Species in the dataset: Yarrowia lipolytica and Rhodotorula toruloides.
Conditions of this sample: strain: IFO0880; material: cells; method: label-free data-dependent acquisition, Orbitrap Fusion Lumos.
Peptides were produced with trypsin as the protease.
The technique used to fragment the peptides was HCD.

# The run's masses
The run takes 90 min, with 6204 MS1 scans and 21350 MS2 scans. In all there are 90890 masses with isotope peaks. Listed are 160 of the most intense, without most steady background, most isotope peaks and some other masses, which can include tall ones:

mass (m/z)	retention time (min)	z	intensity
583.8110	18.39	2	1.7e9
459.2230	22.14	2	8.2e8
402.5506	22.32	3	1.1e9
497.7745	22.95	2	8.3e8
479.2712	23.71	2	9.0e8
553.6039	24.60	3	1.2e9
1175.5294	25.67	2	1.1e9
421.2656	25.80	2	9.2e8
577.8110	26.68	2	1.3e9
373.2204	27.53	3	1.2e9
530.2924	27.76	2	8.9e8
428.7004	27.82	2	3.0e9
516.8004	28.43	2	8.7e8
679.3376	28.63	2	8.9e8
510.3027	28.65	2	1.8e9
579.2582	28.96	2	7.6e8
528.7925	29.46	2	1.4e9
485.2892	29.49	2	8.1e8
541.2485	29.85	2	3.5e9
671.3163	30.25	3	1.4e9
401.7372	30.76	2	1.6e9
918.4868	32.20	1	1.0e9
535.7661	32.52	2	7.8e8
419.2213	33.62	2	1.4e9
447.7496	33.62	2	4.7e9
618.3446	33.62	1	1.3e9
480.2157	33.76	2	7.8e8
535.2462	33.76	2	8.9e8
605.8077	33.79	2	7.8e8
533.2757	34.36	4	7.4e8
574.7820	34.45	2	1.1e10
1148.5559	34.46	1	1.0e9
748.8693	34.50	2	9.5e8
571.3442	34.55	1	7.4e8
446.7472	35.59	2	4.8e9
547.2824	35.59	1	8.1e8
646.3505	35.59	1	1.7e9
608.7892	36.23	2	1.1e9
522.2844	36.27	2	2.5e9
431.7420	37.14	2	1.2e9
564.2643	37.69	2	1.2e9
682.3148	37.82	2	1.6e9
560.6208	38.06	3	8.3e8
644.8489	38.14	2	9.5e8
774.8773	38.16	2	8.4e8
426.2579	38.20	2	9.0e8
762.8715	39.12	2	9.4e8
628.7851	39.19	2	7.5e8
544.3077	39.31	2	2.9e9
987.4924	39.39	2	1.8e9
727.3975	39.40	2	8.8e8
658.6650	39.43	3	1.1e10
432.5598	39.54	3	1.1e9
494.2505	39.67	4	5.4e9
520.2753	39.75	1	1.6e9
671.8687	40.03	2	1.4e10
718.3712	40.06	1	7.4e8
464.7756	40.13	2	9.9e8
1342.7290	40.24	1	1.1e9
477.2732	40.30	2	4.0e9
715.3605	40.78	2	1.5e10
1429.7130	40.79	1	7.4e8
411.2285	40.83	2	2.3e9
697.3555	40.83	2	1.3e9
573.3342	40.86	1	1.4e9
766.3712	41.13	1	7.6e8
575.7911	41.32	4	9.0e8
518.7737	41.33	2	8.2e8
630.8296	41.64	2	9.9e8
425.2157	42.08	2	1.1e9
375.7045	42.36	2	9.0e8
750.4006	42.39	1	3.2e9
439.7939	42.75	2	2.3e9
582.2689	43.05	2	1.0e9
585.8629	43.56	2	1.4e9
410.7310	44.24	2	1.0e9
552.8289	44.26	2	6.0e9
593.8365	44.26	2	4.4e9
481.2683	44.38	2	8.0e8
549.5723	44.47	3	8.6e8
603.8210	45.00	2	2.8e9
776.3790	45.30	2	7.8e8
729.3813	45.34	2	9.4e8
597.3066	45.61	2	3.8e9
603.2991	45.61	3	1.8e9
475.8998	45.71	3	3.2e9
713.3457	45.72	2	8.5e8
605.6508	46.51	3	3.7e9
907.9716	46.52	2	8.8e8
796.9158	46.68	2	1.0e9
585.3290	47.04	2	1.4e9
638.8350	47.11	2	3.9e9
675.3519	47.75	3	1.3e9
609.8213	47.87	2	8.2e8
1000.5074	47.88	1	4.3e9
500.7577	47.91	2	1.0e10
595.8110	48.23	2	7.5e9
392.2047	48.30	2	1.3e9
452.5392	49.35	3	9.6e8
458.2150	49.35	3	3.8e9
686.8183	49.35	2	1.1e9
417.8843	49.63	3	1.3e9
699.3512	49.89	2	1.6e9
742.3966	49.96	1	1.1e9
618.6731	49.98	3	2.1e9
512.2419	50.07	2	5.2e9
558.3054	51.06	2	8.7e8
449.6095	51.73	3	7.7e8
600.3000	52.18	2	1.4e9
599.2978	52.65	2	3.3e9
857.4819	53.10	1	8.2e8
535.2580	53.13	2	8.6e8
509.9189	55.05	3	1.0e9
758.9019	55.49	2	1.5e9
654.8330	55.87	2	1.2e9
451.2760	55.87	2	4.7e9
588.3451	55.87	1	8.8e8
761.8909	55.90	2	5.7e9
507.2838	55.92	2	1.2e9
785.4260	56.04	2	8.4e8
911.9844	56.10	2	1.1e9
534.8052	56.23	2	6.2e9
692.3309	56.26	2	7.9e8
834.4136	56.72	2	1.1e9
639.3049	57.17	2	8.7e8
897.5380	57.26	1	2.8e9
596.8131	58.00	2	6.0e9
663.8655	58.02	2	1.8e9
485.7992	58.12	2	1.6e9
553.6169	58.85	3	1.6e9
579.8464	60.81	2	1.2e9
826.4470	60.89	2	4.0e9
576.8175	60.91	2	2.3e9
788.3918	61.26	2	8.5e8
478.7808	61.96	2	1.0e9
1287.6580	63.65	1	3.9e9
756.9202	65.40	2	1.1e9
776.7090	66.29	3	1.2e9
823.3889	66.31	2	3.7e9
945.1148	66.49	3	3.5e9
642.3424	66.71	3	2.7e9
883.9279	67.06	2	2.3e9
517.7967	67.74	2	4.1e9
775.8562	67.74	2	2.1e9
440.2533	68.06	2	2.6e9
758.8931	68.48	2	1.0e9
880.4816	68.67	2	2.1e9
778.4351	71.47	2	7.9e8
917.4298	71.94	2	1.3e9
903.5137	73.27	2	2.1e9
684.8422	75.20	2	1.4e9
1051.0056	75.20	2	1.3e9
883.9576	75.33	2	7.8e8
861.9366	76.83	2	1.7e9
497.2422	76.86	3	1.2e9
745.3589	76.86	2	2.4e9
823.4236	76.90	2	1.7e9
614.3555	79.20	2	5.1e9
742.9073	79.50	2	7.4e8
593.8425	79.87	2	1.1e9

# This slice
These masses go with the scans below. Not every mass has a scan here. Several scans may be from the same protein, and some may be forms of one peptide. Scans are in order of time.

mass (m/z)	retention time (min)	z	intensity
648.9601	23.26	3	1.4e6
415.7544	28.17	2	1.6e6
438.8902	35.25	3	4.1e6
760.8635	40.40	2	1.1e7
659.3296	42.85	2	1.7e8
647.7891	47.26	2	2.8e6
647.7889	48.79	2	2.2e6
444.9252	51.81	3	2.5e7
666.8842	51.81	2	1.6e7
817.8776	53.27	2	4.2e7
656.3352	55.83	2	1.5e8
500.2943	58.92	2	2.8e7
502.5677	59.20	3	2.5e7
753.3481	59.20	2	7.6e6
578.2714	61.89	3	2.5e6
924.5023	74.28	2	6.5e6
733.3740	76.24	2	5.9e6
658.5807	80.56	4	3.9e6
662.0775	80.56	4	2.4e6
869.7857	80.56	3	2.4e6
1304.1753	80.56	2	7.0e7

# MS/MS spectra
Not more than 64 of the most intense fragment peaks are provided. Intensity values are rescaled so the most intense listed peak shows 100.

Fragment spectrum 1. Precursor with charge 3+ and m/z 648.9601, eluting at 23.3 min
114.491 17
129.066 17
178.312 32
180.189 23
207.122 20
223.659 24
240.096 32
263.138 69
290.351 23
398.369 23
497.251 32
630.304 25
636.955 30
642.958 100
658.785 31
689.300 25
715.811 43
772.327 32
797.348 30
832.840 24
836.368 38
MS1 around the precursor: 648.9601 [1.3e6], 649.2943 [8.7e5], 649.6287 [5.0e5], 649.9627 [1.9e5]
Ion assignments:
  240.10 b2-17
  263.14 y2
  497.25 y4
  642.96 p-18^3
  658.79 b12-18^2
  689.30 b6-18
  715.81 b13-18^2
  772.33 y14-17^2
  797.35 y7
  836.37 y15-17^2
Rank 1: QQQQGHQQGQDANPHPF - 60%
Protein: CCR4-NOT transcription complex subunit 4 (AAT19DRAFT_13089, A0A2T0ADJ2), if the peptide is right

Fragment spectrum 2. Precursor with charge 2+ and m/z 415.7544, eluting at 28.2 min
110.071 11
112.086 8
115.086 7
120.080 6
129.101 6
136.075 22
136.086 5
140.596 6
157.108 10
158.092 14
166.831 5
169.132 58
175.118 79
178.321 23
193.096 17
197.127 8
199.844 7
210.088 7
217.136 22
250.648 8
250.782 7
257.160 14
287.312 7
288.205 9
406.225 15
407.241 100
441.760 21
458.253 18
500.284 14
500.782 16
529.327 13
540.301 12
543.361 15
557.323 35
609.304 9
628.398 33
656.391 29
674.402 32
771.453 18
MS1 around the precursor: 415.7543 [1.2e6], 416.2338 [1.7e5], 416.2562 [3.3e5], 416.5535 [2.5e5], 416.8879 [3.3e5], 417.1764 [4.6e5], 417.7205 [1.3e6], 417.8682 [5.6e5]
Ion assignments:
  112.09 immonium R-17
  157.11 y1-18
  158.09 y1-17
  175.12 y1
  257.16 y2-17
  407.24 p-17^2
  458.25 b4
  529.33 a5
  540.30 b5-17
  543.36 y5
  557.32 b5
  628.40 a6
  656.39 b6
  674.40 y6
Rank 1: RMGIVVR - 90%
Protein: Phospholipid-transporting ATPase (AAT19DRAFT_10754, A0A2S9ZZP1)

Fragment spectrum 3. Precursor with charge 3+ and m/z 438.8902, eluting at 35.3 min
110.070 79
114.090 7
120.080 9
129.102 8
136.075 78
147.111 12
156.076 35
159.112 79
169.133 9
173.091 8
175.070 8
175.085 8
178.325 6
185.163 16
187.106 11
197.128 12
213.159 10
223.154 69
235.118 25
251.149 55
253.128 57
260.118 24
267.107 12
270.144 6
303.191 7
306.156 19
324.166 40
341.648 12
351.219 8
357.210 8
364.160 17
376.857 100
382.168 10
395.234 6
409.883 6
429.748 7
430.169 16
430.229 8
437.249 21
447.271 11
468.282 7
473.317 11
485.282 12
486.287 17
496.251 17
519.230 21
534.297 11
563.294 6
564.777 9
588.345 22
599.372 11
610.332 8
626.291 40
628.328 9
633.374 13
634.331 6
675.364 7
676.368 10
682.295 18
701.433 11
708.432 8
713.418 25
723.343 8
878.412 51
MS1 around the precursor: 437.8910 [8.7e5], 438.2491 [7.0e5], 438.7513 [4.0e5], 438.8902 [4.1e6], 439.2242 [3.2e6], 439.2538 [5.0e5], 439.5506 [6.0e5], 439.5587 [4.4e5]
Ion assignments:
  110.07 immonium H
  136.08 immonium Y
  156.08 y1
  159.11 a2
  169.13 int(PV-28)
  187.11 b2
  197.13 int(PV)
  223.15 int(HI-28)
  235.12 y2-18
  251.15 int(HI)
  253.13 y2
  260.12 y4^2
  267.11 int(HE)
  306.16 b3-18
  324.17 b3
  341.65 y5^2
  364.16 y3-18
  376.86 y9^3
  382.17 y3
  430.17 int(YHE)
  437.25 b4
  447.27 int(VHIP)
  496.25 y8^2
  519.23 y4
  534.30 b5
  564.78 y9^2
  626.29 int(PVYHE)
  633.37 b6
  682.30 y5
  723.34 int(PVYHEP)
  878.41 y7
Rank 1: SVHIPVYHEPH - 99%
Protein: RHTO0S07e03026g1_1 (RHTO0S_07e03026g, A0A061AYR5)

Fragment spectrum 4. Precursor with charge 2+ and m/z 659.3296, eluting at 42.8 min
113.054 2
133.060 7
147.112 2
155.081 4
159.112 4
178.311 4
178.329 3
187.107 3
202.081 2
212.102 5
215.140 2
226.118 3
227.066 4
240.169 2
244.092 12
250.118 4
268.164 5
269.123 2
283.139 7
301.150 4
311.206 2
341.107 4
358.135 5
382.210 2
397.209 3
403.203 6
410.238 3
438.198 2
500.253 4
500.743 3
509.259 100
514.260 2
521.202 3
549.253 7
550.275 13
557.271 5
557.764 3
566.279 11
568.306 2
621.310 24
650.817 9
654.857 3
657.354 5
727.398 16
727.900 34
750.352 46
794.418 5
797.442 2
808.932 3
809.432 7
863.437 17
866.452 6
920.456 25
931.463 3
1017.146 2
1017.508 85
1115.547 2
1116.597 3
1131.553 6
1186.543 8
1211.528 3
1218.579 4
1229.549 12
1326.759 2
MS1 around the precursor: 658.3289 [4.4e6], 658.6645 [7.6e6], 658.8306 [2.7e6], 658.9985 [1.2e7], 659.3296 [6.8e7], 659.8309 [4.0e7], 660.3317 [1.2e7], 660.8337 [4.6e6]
Ion assignments:
  155.08 int(PG)
  159.11 a2
  187.11 b2
  202.08 int(SN)
  212.10 int(NP)
  268.16 int(PGI)
  269.12 int(NPG)
  283.14 b3-18
  301.15 b3
  382.21 int(NPGI)
  397.21 int(PGIE)
  403.20 y3
  438.20 b5-17
  500.25 y9-18^2
  500.74 y9-17^2
  509.26 y9^2
  550.28 y4
  557.27 y10-18^2
  557.76 y10-17^2
  566.28 y10^2
  568.31 b6
  621.31 y5
  650.82 p-17^2
  750.35 y6
  863.44 y7
  920.46 y8
  1017.51 y9
  1131.55 y10
  1218.58 y11
Rank 1: VSNPGIEAFNNR - 99%
Protein: RHTO0S07e03026g1_1 (RHTO0S_07e03026g, A0A061AYR5)

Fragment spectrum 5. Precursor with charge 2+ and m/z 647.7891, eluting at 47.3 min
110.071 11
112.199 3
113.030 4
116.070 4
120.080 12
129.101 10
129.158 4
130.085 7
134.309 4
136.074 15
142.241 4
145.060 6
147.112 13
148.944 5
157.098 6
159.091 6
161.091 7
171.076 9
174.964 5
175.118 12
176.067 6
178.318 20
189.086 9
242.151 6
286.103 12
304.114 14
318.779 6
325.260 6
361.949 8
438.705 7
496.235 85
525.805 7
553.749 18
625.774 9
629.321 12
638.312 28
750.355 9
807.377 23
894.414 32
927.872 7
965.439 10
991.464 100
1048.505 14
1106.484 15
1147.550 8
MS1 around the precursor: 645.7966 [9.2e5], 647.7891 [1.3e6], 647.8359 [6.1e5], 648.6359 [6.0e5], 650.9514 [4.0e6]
Ion assignments:
  120.08 immonium F
  145.06 int(SG)
  161.09 a2
  171.08 b2-18
  175.12 y1
  189.09 b2
  286.10 b3-18
  304.11 b3
  438.71 y7-18^2
  496.24 y8^2
  553.75 y9^2
  750.36 y5
  807.38 y6
  894.41 y7
  991.46 y8
  1106.48 y9
Rank 1: TSDPSGTC(nem)FVR - 99%
Protein: Phospholipid-transporting ATPase (AAT19DRAFT_10754, A0A2S9ZZP1)

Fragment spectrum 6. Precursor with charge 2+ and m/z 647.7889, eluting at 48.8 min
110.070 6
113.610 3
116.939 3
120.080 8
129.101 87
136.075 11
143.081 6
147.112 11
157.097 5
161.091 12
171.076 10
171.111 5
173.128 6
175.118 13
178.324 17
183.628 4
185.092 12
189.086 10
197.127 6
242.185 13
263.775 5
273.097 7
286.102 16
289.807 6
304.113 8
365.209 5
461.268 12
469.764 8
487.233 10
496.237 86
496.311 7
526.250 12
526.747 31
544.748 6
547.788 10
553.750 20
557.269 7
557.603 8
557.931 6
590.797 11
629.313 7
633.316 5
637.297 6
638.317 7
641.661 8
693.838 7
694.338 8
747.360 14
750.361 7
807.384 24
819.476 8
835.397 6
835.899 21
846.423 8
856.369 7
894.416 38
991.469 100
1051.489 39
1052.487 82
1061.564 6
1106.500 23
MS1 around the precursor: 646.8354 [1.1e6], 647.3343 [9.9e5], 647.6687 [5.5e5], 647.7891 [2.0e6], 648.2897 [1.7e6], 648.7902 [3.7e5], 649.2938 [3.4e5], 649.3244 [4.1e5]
Same precursor as scan 5. Recurring here: scan 5's y1, y5, y6, y7, y8, y8^2, y9 and y9^2.
Ion assignments:
  120.08 immonium F
  157.10 int(PS-28)
  161.09 a2
  171.08 b2-18
  175.12 y1
  185.09 int(PS)
  189.09 b2
  286.10 b3-18
  304.11 b3
  487.23 y8-18^2
  496.24 y8^2
  544.75 y9-18^2
  553.75 y9^2
  750.36 y5
  807.38 y6
  894.42 y7
  991.47 y8
  1106.50 y9
Rank 1: TSDPSGTC(nem)FVR - 99%
Protein: Phospholipid-transporting ATPase (AAT19DRAFT_10754, A0A2S9ZZP1)

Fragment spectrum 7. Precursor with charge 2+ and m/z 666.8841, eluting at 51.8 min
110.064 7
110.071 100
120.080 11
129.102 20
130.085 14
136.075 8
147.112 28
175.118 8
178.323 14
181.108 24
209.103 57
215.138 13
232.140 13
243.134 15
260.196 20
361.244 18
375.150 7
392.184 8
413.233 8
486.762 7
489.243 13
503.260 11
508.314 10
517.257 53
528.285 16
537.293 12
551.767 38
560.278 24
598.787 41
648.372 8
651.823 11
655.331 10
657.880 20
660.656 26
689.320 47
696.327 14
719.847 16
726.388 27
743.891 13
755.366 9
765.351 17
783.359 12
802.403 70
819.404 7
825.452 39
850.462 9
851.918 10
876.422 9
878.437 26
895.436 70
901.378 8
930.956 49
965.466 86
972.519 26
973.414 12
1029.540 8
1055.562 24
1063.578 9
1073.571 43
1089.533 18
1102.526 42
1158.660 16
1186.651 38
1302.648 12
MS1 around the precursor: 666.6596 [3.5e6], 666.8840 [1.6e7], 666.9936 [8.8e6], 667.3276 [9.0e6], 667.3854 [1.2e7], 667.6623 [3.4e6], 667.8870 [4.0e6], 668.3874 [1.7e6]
Ion assignments:
  120.08 immonium F
  129.10 y1-18
  130.09 y1-17
  147.11 y1
  260.20 y2
  361.24 y3
  413.23 b7^2
  486.76 b8^2
  508.31 y4
  528.29 b9-18^2
  537.29 b9^2
  657.88 p-18^2
  726.39 b6
  825.45 b7
  850.46 y7
  972.52 b8
  1055.56 b9-18
  1063.58 y9
  1073.57 b9
  1158.66 a10
  1186.65 b10
Rank 1: IRNVNEVFTLK - 99%
Protein: RHTO0S07e03026g1_1 (RHTO0S_07e03026g, A0A061AYR5)
Apparently also in the isolation window: HASTDALSLHYIEAGAEGR/3 at m/z 666.66, with y1 175.12, b2 209.10, y2 232.14, y5 489.24, y6 560.28, y7 689.32, b7 696.33, b8 783.36, y8 802.40, y9 965.47, y10 1102.53, y12 1302.65

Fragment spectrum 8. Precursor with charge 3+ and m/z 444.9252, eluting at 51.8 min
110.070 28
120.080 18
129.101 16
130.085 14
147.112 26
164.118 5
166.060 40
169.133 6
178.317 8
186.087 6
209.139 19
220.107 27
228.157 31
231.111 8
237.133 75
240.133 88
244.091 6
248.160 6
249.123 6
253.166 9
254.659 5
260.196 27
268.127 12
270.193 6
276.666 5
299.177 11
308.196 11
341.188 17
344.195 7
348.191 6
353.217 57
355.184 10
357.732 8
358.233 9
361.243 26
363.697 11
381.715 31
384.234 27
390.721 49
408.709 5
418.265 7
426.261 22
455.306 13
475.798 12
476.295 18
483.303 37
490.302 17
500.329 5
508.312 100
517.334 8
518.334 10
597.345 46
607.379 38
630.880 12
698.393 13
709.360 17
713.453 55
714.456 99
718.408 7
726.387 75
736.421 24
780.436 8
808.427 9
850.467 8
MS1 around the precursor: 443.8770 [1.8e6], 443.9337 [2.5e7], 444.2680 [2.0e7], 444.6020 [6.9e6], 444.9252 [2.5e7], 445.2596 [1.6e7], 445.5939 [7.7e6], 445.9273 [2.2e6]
The same neutral mass as scan 7, in a different charge state and at about the same time. The peaks in common include scan 7's b6, y1, y2, y3, y4 and y7.
Ion assignments:
  120.08 immonium F
  129.10 y1-18
  130.09 y1-17
  147.11 y1
  253.17 b2-17
  254.66 y4^2
  260.20 y2
  270.19 b2
  299.18 b5^2
  348.19 int(VFT)
  355.18 b6-17^2
  361.24 y3
  363.70 b6^2
  384.23 b3
  455.31 a4
  483.30 b4
  490.30 y4-18
  508.31 y4
  597.35 b5
  607.38 y5
  698.39 a6
  709.36 b6-17
  718.41 y6-18
  726.39 b6
  736.42 y6
  808.43 b7-17
  850.47 y7
Rank 1: IRNVNEVFTLK - 99%
Protein: RHTO0S07e03026g1_1 (RHTO0S_07e03026g, A0A061AYR5)

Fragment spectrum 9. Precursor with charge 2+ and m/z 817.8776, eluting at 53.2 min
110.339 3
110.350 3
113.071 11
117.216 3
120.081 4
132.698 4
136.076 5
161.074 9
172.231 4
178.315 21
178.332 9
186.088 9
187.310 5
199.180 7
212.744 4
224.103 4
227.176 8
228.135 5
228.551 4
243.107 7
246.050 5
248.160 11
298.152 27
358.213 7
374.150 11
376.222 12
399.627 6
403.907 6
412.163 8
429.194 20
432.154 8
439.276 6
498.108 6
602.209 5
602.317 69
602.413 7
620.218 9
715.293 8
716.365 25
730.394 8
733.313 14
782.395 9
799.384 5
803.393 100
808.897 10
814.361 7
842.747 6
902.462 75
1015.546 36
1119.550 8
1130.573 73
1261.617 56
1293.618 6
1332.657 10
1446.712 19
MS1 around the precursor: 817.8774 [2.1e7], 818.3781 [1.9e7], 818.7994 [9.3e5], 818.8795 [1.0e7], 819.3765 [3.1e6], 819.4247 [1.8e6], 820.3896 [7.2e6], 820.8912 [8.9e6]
Ion assignments:
  161.07 a2
  186.09 int(GGA)
  248.16 y2
  358.21 y3-18
  374.15 b5
  376.22 y3
  602.21 b7-18
  602.32 y5
  620.22 b7
  715.29 b8-18
  716.37 y6
  733.31 b8
  803.39 y7
  814.36 b9-18
  902.46 y8
  1015.55 y9
  1130.57 y10
  1261.62 y11
  1332.66 y12
  1446.71 y14
Rank 1: GMGGAMDLVSNPEQTK - 99%
Protein: Succinyl-CoA:3-ketoacid-coenzyme A transferase (RHTO0S_06e02872g, A0A061B1Q2)

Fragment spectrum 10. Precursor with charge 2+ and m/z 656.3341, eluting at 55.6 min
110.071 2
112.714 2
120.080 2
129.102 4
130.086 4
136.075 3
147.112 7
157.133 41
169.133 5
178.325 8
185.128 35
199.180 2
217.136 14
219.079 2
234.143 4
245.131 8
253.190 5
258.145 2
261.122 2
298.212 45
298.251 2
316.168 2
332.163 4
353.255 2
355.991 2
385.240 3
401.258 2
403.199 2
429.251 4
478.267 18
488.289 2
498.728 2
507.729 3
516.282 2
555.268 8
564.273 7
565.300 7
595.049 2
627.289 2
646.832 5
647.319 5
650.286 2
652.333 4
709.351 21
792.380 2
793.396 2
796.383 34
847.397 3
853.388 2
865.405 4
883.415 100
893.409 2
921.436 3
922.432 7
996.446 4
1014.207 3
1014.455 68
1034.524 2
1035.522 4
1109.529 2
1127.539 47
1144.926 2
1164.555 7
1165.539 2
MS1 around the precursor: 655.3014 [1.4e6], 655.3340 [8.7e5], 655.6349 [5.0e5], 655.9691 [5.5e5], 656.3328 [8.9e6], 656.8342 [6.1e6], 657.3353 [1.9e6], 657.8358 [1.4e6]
Ion assignments:
  120.08 immonium F
  129.10 y1-18
  130.09 y1-17
  147.11 y1
  157.13 a2
  185.13 b2
  217.14 int(LM-28)
  219.08 int(MS)
  234.14 y2
  245.13 int(LM)
  298.21 b3
  332.16 int(LMS)
  401.26 a4
  429.25 b4
  478.27 y4
  488.29 a5
  498.73 y10-18^2
  507.73 y10^2
  516.28 b5
  555.27 y11-18^2
  564.27 y11^2
  565.30 y5
  647.32 p-18^2
  652.33 y6
  709.35 y7
  796.38 y8
  865.41 y9-18
  883.42 y9
  996.45 y10-18
  1014.46 y10
  1109.53 y11-18
  1127.54 y11
  1165.54 b12
Rank 1: AILMSSGSSPFSK - 99%
Protein: RHTO0S07e03026g1_1 (RHTO0S_07e03026g, A0A061AYR5)

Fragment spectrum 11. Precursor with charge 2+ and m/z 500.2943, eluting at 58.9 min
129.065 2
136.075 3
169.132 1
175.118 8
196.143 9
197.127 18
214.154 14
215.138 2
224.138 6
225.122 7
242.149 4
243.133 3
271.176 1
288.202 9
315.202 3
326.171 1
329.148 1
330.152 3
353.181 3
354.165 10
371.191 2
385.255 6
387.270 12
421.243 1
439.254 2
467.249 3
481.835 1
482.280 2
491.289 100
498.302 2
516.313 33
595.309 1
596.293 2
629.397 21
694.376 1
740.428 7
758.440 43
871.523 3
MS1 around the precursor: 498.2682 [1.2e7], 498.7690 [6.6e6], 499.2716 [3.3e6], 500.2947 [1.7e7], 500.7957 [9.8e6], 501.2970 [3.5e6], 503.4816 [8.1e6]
Ion assignments:
  175.12 y1
  214.15 a2
  215.14 int(IE-28)
  224.14 b2-18
  225.12 b2-17
  242.15 b2
  243.13 int(IE)
  271.18 y2-17
  288.20 y2
  315.20 y5^2
  353.18 b3-18
  354.17 b3-17
  371.19 b3
  387.27 y3
  467.25 b4-17
  491.29 p-18^2
  498.30 y4-18
  516.31 y4
  595.31 b5-18
  596.29 b5-17
  629.40 y5
  694.38 b6-18
  740.43 y6-18
  758.44 y6
  871.52 y7
Rank 1: QIEIEVLR - 99%
Protein: Succinyl-CoA:3-ketoacid-coenzyme A transferase (RHTO0S_06e02872g, A0A061B1Q2)

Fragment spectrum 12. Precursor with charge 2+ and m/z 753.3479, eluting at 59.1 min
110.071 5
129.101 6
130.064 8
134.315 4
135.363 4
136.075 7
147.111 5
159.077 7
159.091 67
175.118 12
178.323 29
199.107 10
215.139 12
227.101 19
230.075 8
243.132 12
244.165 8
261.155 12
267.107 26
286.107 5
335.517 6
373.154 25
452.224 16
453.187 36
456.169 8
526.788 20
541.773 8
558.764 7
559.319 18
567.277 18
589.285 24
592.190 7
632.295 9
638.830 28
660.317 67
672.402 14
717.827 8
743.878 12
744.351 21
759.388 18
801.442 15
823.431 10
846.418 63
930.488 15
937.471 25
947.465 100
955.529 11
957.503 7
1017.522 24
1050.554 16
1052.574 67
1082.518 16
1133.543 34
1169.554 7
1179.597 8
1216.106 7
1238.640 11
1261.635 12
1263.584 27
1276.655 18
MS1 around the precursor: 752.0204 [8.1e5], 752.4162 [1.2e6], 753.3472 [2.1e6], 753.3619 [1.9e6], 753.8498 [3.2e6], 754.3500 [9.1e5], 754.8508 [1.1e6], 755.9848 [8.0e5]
Ion assignments:
  110.07 immonium H
  136.08 immonium Y
  159.08 a2
  159.09 immonium W
  175.12 y1
  373.15 b3
  452.22 y3
  558.76 y9-17^2
  567.28 y9^2
  589.29 y4
  660.32 y5
  717.83 y11^2
  744.35 p-18^2
  759.39 y6
  846.42 y7
  947.47 y8
  1133.54 y9
Rank 1: ADWWTSVAHYNR - 99%
Protein: RHTO0S07e03026g1_1 (RHTO0S_07e03026g, A0A061AYR5)

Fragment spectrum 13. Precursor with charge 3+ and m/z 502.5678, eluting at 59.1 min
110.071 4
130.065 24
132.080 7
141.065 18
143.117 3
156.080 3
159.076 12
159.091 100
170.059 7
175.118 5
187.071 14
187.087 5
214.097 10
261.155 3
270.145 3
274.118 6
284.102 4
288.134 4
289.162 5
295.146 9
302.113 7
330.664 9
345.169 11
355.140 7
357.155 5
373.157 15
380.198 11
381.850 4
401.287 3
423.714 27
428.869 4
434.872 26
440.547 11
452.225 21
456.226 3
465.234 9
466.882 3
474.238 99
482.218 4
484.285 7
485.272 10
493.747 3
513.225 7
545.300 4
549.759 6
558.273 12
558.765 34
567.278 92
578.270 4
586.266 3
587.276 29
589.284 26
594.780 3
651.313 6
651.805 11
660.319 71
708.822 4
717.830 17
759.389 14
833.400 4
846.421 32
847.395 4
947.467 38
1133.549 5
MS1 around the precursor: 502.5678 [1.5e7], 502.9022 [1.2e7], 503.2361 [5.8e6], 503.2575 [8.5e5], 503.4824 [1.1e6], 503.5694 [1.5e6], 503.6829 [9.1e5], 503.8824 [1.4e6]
Same neutral mass as scan 12, at another charge and at about the same time. Shared peaks include scan 12's y4, y5, y6, y7, y8, y9, y9^2 and y11^2.
Ion assignments:
  110.07 immonium H
  159.08 a2
  159.09 immonium W
  175.12 y1
  187.07 b2
  274.12 int(DW-28)
  288.13 int(WT)
  289.16 y2
  295.15 y4^2
  302.11 int(DW)
  330.66 y5^2
  355.14 b3-18
  380.20 y6^2
  423.71 y7^2
  440.55 y10^3
  452.23 y3
  465.23 y8-18^2
  474.24 y8^2
  558.27 y9-18^2
  558.77 y9-17^2
  567.28 y9^2
  589.28 y4
  651.31 y10-18^2
  651.81 y10-17^2
  660.32 y5
  708.82 y11-18^2
  717.83 y11^2
  759.39 y6
  846.42 y7
  947.47 y8
  1133.55 y9
Rank 1: ADWWTSVAHYNR - 99%
Protein: RHTO0S07e03026g1_1 (RHTO0S_07e03026g, A0A061AYR5)

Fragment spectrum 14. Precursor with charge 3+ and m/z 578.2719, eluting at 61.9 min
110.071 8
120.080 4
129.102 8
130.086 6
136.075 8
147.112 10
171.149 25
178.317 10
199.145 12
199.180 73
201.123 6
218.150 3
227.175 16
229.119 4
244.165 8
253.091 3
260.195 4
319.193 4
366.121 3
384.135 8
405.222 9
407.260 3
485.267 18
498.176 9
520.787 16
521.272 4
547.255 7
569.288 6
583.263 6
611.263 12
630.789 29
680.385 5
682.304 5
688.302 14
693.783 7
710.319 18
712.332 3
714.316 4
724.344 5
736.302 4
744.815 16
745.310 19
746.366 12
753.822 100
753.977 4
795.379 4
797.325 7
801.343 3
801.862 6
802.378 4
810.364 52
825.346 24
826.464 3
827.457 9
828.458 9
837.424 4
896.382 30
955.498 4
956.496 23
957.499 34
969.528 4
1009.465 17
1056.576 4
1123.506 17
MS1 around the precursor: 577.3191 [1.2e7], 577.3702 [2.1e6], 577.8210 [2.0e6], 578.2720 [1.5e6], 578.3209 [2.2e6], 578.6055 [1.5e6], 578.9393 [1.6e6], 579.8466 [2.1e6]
Ion assignments:
  110.07 immonium H
  129.10 y1-18
  130.09 y1-17
  136.08 immonium Y
  147.11 y1
  199.18 a2
  201.12 y2-17
  218.15 y2
  227.18 b2
  253.09 int(DH)
  384.14 int(MDH)
  498.18 int(MDHN)
  547.26 y4
  630.79 y10^2
  688.30 y11^2
  710.32 y5
  724.34 b6
  744.82 y12-18^2
  745.31 y12-17^2
  753.82 y12^2
  810.36 y13^2
  825.35 y6
  837.42 b7
  896.38 y7
  1009.47 y8
  1123.51 y9
Rank 1: LIMDHNLADYC(nem)TAK - 99%
Protein: RHTO0S07e03026g1_1 (RHTO0S_07e03026g, A0A061AYR5)

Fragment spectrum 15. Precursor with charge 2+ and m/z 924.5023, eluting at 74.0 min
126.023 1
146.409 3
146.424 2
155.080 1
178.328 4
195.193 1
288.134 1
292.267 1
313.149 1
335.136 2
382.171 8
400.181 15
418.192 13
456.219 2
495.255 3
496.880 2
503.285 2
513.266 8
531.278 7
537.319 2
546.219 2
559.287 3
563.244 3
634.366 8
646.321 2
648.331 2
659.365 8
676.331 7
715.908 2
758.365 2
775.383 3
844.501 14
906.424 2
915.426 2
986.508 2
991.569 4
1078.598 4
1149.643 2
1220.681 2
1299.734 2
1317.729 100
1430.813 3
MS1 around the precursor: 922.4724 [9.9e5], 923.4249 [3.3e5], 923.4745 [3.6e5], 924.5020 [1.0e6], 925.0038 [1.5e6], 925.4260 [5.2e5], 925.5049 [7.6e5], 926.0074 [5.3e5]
Ion assignments:
  400.18 b5-18
  418.19 b5
  503.29 a6
  513.27 b6-18
  531.28 b6
  537.32 y5
  634.37 y6
  659.37 y13^2
  715.91 y14^2
  844.50 y8
  986.51 b11-18
  991.57 y9
  1078.60 y10
  1149.64 y11
  1220.68 y12
  1299.73 y13-18
  1317.73 y13
  1430.81 y14
Rank 1: SSATAIPAASFPLPPPAPR - 99%
Protein: CCR4-NOT transcription complex subunit 4 (AAT19DRAFT_13089, A0A2T0ADJ2)

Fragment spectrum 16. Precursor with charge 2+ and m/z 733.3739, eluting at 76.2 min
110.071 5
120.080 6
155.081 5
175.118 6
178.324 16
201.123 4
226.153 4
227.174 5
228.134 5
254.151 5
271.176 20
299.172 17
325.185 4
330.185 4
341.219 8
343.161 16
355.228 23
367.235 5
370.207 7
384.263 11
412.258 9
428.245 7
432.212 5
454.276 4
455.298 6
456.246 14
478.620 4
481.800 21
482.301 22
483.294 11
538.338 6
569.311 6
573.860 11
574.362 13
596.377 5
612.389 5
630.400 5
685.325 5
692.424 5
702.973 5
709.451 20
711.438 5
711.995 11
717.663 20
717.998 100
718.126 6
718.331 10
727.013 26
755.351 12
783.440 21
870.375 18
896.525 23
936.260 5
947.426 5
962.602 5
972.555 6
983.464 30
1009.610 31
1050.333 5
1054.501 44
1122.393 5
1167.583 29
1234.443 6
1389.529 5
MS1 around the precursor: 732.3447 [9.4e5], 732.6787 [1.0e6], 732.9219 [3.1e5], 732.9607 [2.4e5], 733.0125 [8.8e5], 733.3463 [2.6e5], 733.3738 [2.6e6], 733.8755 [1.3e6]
Ion assignments:
  110.07 immonium H
  228.13 int(GGL)
  271.18 a4
  299.17 b4
  341.22 int(GGLL)
  343.16 int(GPST)
  384.26 a5
  412.26 b5
  432.21 y5
  455.30 a6
  483.29 b6
  596.38 b7
  755.35 y7
  870.38 y8
  983.46 y9
  1054.50 y10
  1167.58 y11
Rank 1: AGGLLALDWHGPSTA - 90%
Protein: RHTO0S26e00980g1_1 (RHTO0S_26e00980g, A0A061BJ30)

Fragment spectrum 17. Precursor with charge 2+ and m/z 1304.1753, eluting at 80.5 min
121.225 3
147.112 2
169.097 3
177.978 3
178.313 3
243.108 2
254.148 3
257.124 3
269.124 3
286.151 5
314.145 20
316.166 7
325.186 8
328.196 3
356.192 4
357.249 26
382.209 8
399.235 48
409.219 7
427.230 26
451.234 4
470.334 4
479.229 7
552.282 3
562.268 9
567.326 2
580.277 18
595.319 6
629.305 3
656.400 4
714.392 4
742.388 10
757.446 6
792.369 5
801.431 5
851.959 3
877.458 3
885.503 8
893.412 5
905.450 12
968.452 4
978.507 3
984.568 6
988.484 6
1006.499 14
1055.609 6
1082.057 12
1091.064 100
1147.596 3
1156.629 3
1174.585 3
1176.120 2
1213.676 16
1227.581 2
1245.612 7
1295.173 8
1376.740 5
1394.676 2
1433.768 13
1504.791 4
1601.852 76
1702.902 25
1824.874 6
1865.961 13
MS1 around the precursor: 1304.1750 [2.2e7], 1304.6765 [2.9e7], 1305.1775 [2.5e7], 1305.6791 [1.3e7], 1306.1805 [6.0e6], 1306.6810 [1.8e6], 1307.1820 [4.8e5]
Ion assignments:
  147.11 y1
  169.10 int(PA)
  243.11 int(GGAG)
  257.12 b4
  286.15 a5
  314.15 b5
  316.17 int(PAF)
  357.25 y3
  399.24 a6
  409.22 b6-18
  427.23 b6
  470.33 y4
  479.23 int(PAFY)
  567.33 a8
  580.28 int(PAFYT)
  595.32 b8
  656.40 y6
  714.39 a9
  742.39 b9
  757.45 y7
  801.43 y16^2
  851.96 y17^2
  877.46 a10
  885.50 y8
  905.45 b10
  978.51 a11
  984.57 y9
  988.48 b11-18
  1006.50 b11
  1055.61 y10
  1082.06 y21-18^2
  1091.06 y21^2
  1147.60 y22^2
  1174.59 b13
  1176.12 y23^2
  1213.68 y12
  1295.17 p-18^2
  1376.74 y13
  1394.68 b15
  1433.77 y14
  1504.79 y15
  1601.85 y16
  1702.90 y17
  1865.96 y18
Rank 1: AGGAGIPAFYTPAGYGTAVQTGEIPIK - 99%
Protein: Succinyl-CoA:3-ketoacid-coenzyme A transferase (RHTO0S_06e02872g, A0A061B1Q2)

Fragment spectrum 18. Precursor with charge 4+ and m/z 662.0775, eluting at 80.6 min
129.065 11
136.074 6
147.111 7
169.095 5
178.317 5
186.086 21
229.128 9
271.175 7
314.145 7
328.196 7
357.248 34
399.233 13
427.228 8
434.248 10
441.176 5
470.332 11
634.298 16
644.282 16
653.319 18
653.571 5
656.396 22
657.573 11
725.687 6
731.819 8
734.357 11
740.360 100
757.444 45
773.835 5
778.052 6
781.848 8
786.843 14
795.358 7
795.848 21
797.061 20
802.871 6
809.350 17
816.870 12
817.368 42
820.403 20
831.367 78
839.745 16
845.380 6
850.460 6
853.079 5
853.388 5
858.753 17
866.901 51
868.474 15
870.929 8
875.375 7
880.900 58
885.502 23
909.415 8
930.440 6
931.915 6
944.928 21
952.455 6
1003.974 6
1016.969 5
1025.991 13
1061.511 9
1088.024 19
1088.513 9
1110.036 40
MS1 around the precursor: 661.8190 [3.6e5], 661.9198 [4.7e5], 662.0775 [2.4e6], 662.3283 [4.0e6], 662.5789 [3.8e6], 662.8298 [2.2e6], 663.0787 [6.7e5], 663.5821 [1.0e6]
Ion assignments: -
Rank 1: none found

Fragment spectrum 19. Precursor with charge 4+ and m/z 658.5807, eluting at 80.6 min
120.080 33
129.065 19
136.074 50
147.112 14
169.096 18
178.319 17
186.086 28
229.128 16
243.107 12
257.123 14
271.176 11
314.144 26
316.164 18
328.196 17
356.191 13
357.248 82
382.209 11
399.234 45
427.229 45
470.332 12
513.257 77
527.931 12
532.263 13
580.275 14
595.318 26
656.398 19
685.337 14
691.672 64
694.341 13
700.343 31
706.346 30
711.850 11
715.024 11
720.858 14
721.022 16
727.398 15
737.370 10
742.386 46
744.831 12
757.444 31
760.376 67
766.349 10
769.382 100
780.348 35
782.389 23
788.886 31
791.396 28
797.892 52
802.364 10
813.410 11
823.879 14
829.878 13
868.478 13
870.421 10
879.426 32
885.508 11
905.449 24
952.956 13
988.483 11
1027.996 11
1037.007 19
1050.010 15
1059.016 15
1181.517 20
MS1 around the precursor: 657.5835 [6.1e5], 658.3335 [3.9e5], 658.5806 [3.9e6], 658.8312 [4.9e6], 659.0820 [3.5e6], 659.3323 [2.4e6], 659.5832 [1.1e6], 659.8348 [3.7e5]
Ion assignments: -
Rank 1: unidentified

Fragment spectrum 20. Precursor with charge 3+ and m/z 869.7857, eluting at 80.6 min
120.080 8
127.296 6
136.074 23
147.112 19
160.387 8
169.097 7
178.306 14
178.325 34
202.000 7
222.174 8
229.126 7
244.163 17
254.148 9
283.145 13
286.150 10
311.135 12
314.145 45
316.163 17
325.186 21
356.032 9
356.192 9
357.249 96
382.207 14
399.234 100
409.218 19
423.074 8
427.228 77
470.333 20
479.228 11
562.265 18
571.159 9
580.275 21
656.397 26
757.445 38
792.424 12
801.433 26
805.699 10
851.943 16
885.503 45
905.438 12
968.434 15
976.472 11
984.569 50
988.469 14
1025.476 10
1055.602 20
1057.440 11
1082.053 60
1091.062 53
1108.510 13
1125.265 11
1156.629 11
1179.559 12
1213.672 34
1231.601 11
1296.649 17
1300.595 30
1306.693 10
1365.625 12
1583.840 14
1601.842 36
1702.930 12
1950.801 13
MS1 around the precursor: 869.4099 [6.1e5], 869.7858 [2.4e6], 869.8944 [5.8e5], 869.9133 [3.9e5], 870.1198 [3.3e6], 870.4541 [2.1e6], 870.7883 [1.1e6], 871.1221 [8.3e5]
The same neutral mass as scan 17, at another charge and at about the same time. Recurring here: scan 17's y8, y9, y10, y12, y16, y16^2, y17^2 and y21^2.
Ion assignments:
  120.08 immonium F
  136.07 immonium Y
  147.11 y1
  169.10 int(PA)
  283.15 int(FY-28)
  286.15 a5
  311.14 int(FY)
  314.15 b5
  316.16 int(PAF)
  357.25 y3
  399.23 a6
  409.22 b6-18
  427.23 b6
  470.33 y4
  479.23 int(PAFY)
  580.28 int(PAFYT)
  656.40 y6
  757.45 y7
  792.42 y16-18^2
  801.43 y16^2
  851.94 y17^2
  885.50 y8
  905.44 b10
  984.57 y9
  1055.60 y10
  1082.05 y21-18^2
  1091.06 y21^2
  1213.67 y12
  1231.60 b14
  1583.84 y16-18
  1601.84 y16
Rank 1: AGGAGIPAFYTPAGYGTAVQTGEIPIK - 99%
Protein: Succinyl-CoA:3-ketoacid-coenzyme A transferase (RHTO0S_06e02872g, A0A061B1Q2)

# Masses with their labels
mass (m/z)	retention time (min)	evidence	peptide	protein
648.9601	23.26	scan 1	QQQQGHQQGQDANPHPF (uncertain)	CCR4-NOT transcription complex subunit 4 (A0A2T0ADJ2), if the peptide is right
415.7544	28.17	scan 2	RMGIVVR	Phospholipid-transporting ATPase (A0A2S9ZZP1)
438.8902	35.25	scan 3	SVHIPVYHEPH	RHTO0S07e03026g1_1 (A0A061AYR5)
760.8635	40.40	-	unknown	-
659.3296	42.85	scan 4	VSNPGIEAFNNR	RHTO0S07e03026g1_1 (A0A061AYR5)
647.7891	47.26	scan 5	TSDPSGTC(nem)FVR	Phospholipid-transporting ATPase (A0A2S9ZZP1)
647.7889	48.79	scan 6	TSDPSGTC(nem)FVR	Phospholipid-transporting ATPase (A0A2S9ZZP1)
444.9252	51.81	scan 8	IRNVNEVFTLK	RHTO0S07e03026g1_1 (A0A061AYR5)
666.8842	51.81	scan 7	IRNVNEVFTLK	RHTO0S07e03026g1_1 (A0A061AYR5)
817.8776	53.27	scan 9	GMGGAMDLVSNPEQTK	Succinyl-CoA:3-ketoacid-coenzyme A transferase (A0A061B1Q2)
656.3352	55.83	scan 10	AILMSSGSSPFSK	RHTO0S07e03026g1_1 (A0A061AYR5)
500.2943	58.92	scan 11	QIEIEVLR	Succinyl-CoA:3-ketoacid-coenzyme A transferase (A0A061B1Q2)
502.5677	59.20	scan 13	ADWWTSVAHYNR	RHTO0S07e03026g1_1 (A0A061AYR5)
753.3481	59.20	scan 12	ADWWTSVAHYNR	RHTO0S07e03026g1_1 (A0A061AYR5)
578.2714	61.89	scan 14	LIMDHNLADYC(nem)TAK	RHTO0S07e03026g1_1 (A0A061AYR5)
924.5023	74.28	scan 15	SSATAIPAASFPLPPPAPR	CCR4-NOT transcription complex subunit 4 (A0A2T0ADJ2)
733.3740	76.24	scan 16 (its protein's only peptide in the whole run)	AGGLLALDWHGPSTA	RHTO0S26e00980g1_1 (A0A061BJ30) (rests on one peptide)
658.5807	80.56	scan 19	unknown	-
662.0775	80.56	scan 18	unknown	-
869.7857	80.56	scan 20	AGGAGIPAFYTPAGYGTAVQTGEIPIK	Succinyl-CoA:3-ketoacid-coenzyme A transferase (A0A061B1Q2)
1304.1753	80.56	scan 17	AGGAGIPAFYTPAGYGTAVQTGEIPIK	Succinyl-CoA:3-ketoacid-coenzyme A transferase (A0A061B1Q2)

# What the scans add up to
- Scans 2, 5 and 6: 2 peptides of Phospholipid-transporting ATPase (AAT19DRAFT_10754, A0A2S9ZZP1). These scans cover residues 330-340 and 716-722 of its 1237 residues.
- Scans 3, 4, 7, 8, 10, 12, 13 and 14: 6 peptides of RHTO0S07e03026g1_1 (RHTO0S_07e03026g, A0A061AYR5). These scans cover residues 327-337, 759-770, 1011-1024, 1212-1222, 1244-1255 and 1258-1270 of its 2347 residues.
- Scans 9, 11, 17 and 20: 3 peptides of Succinyl-CoA:3-ketoacid-coenzyme A transferase (RHTO0S_06e02872g, A0A061B1Q2). These scans cover residues 141-167, 272-279 and 422-437 of its 519 residues.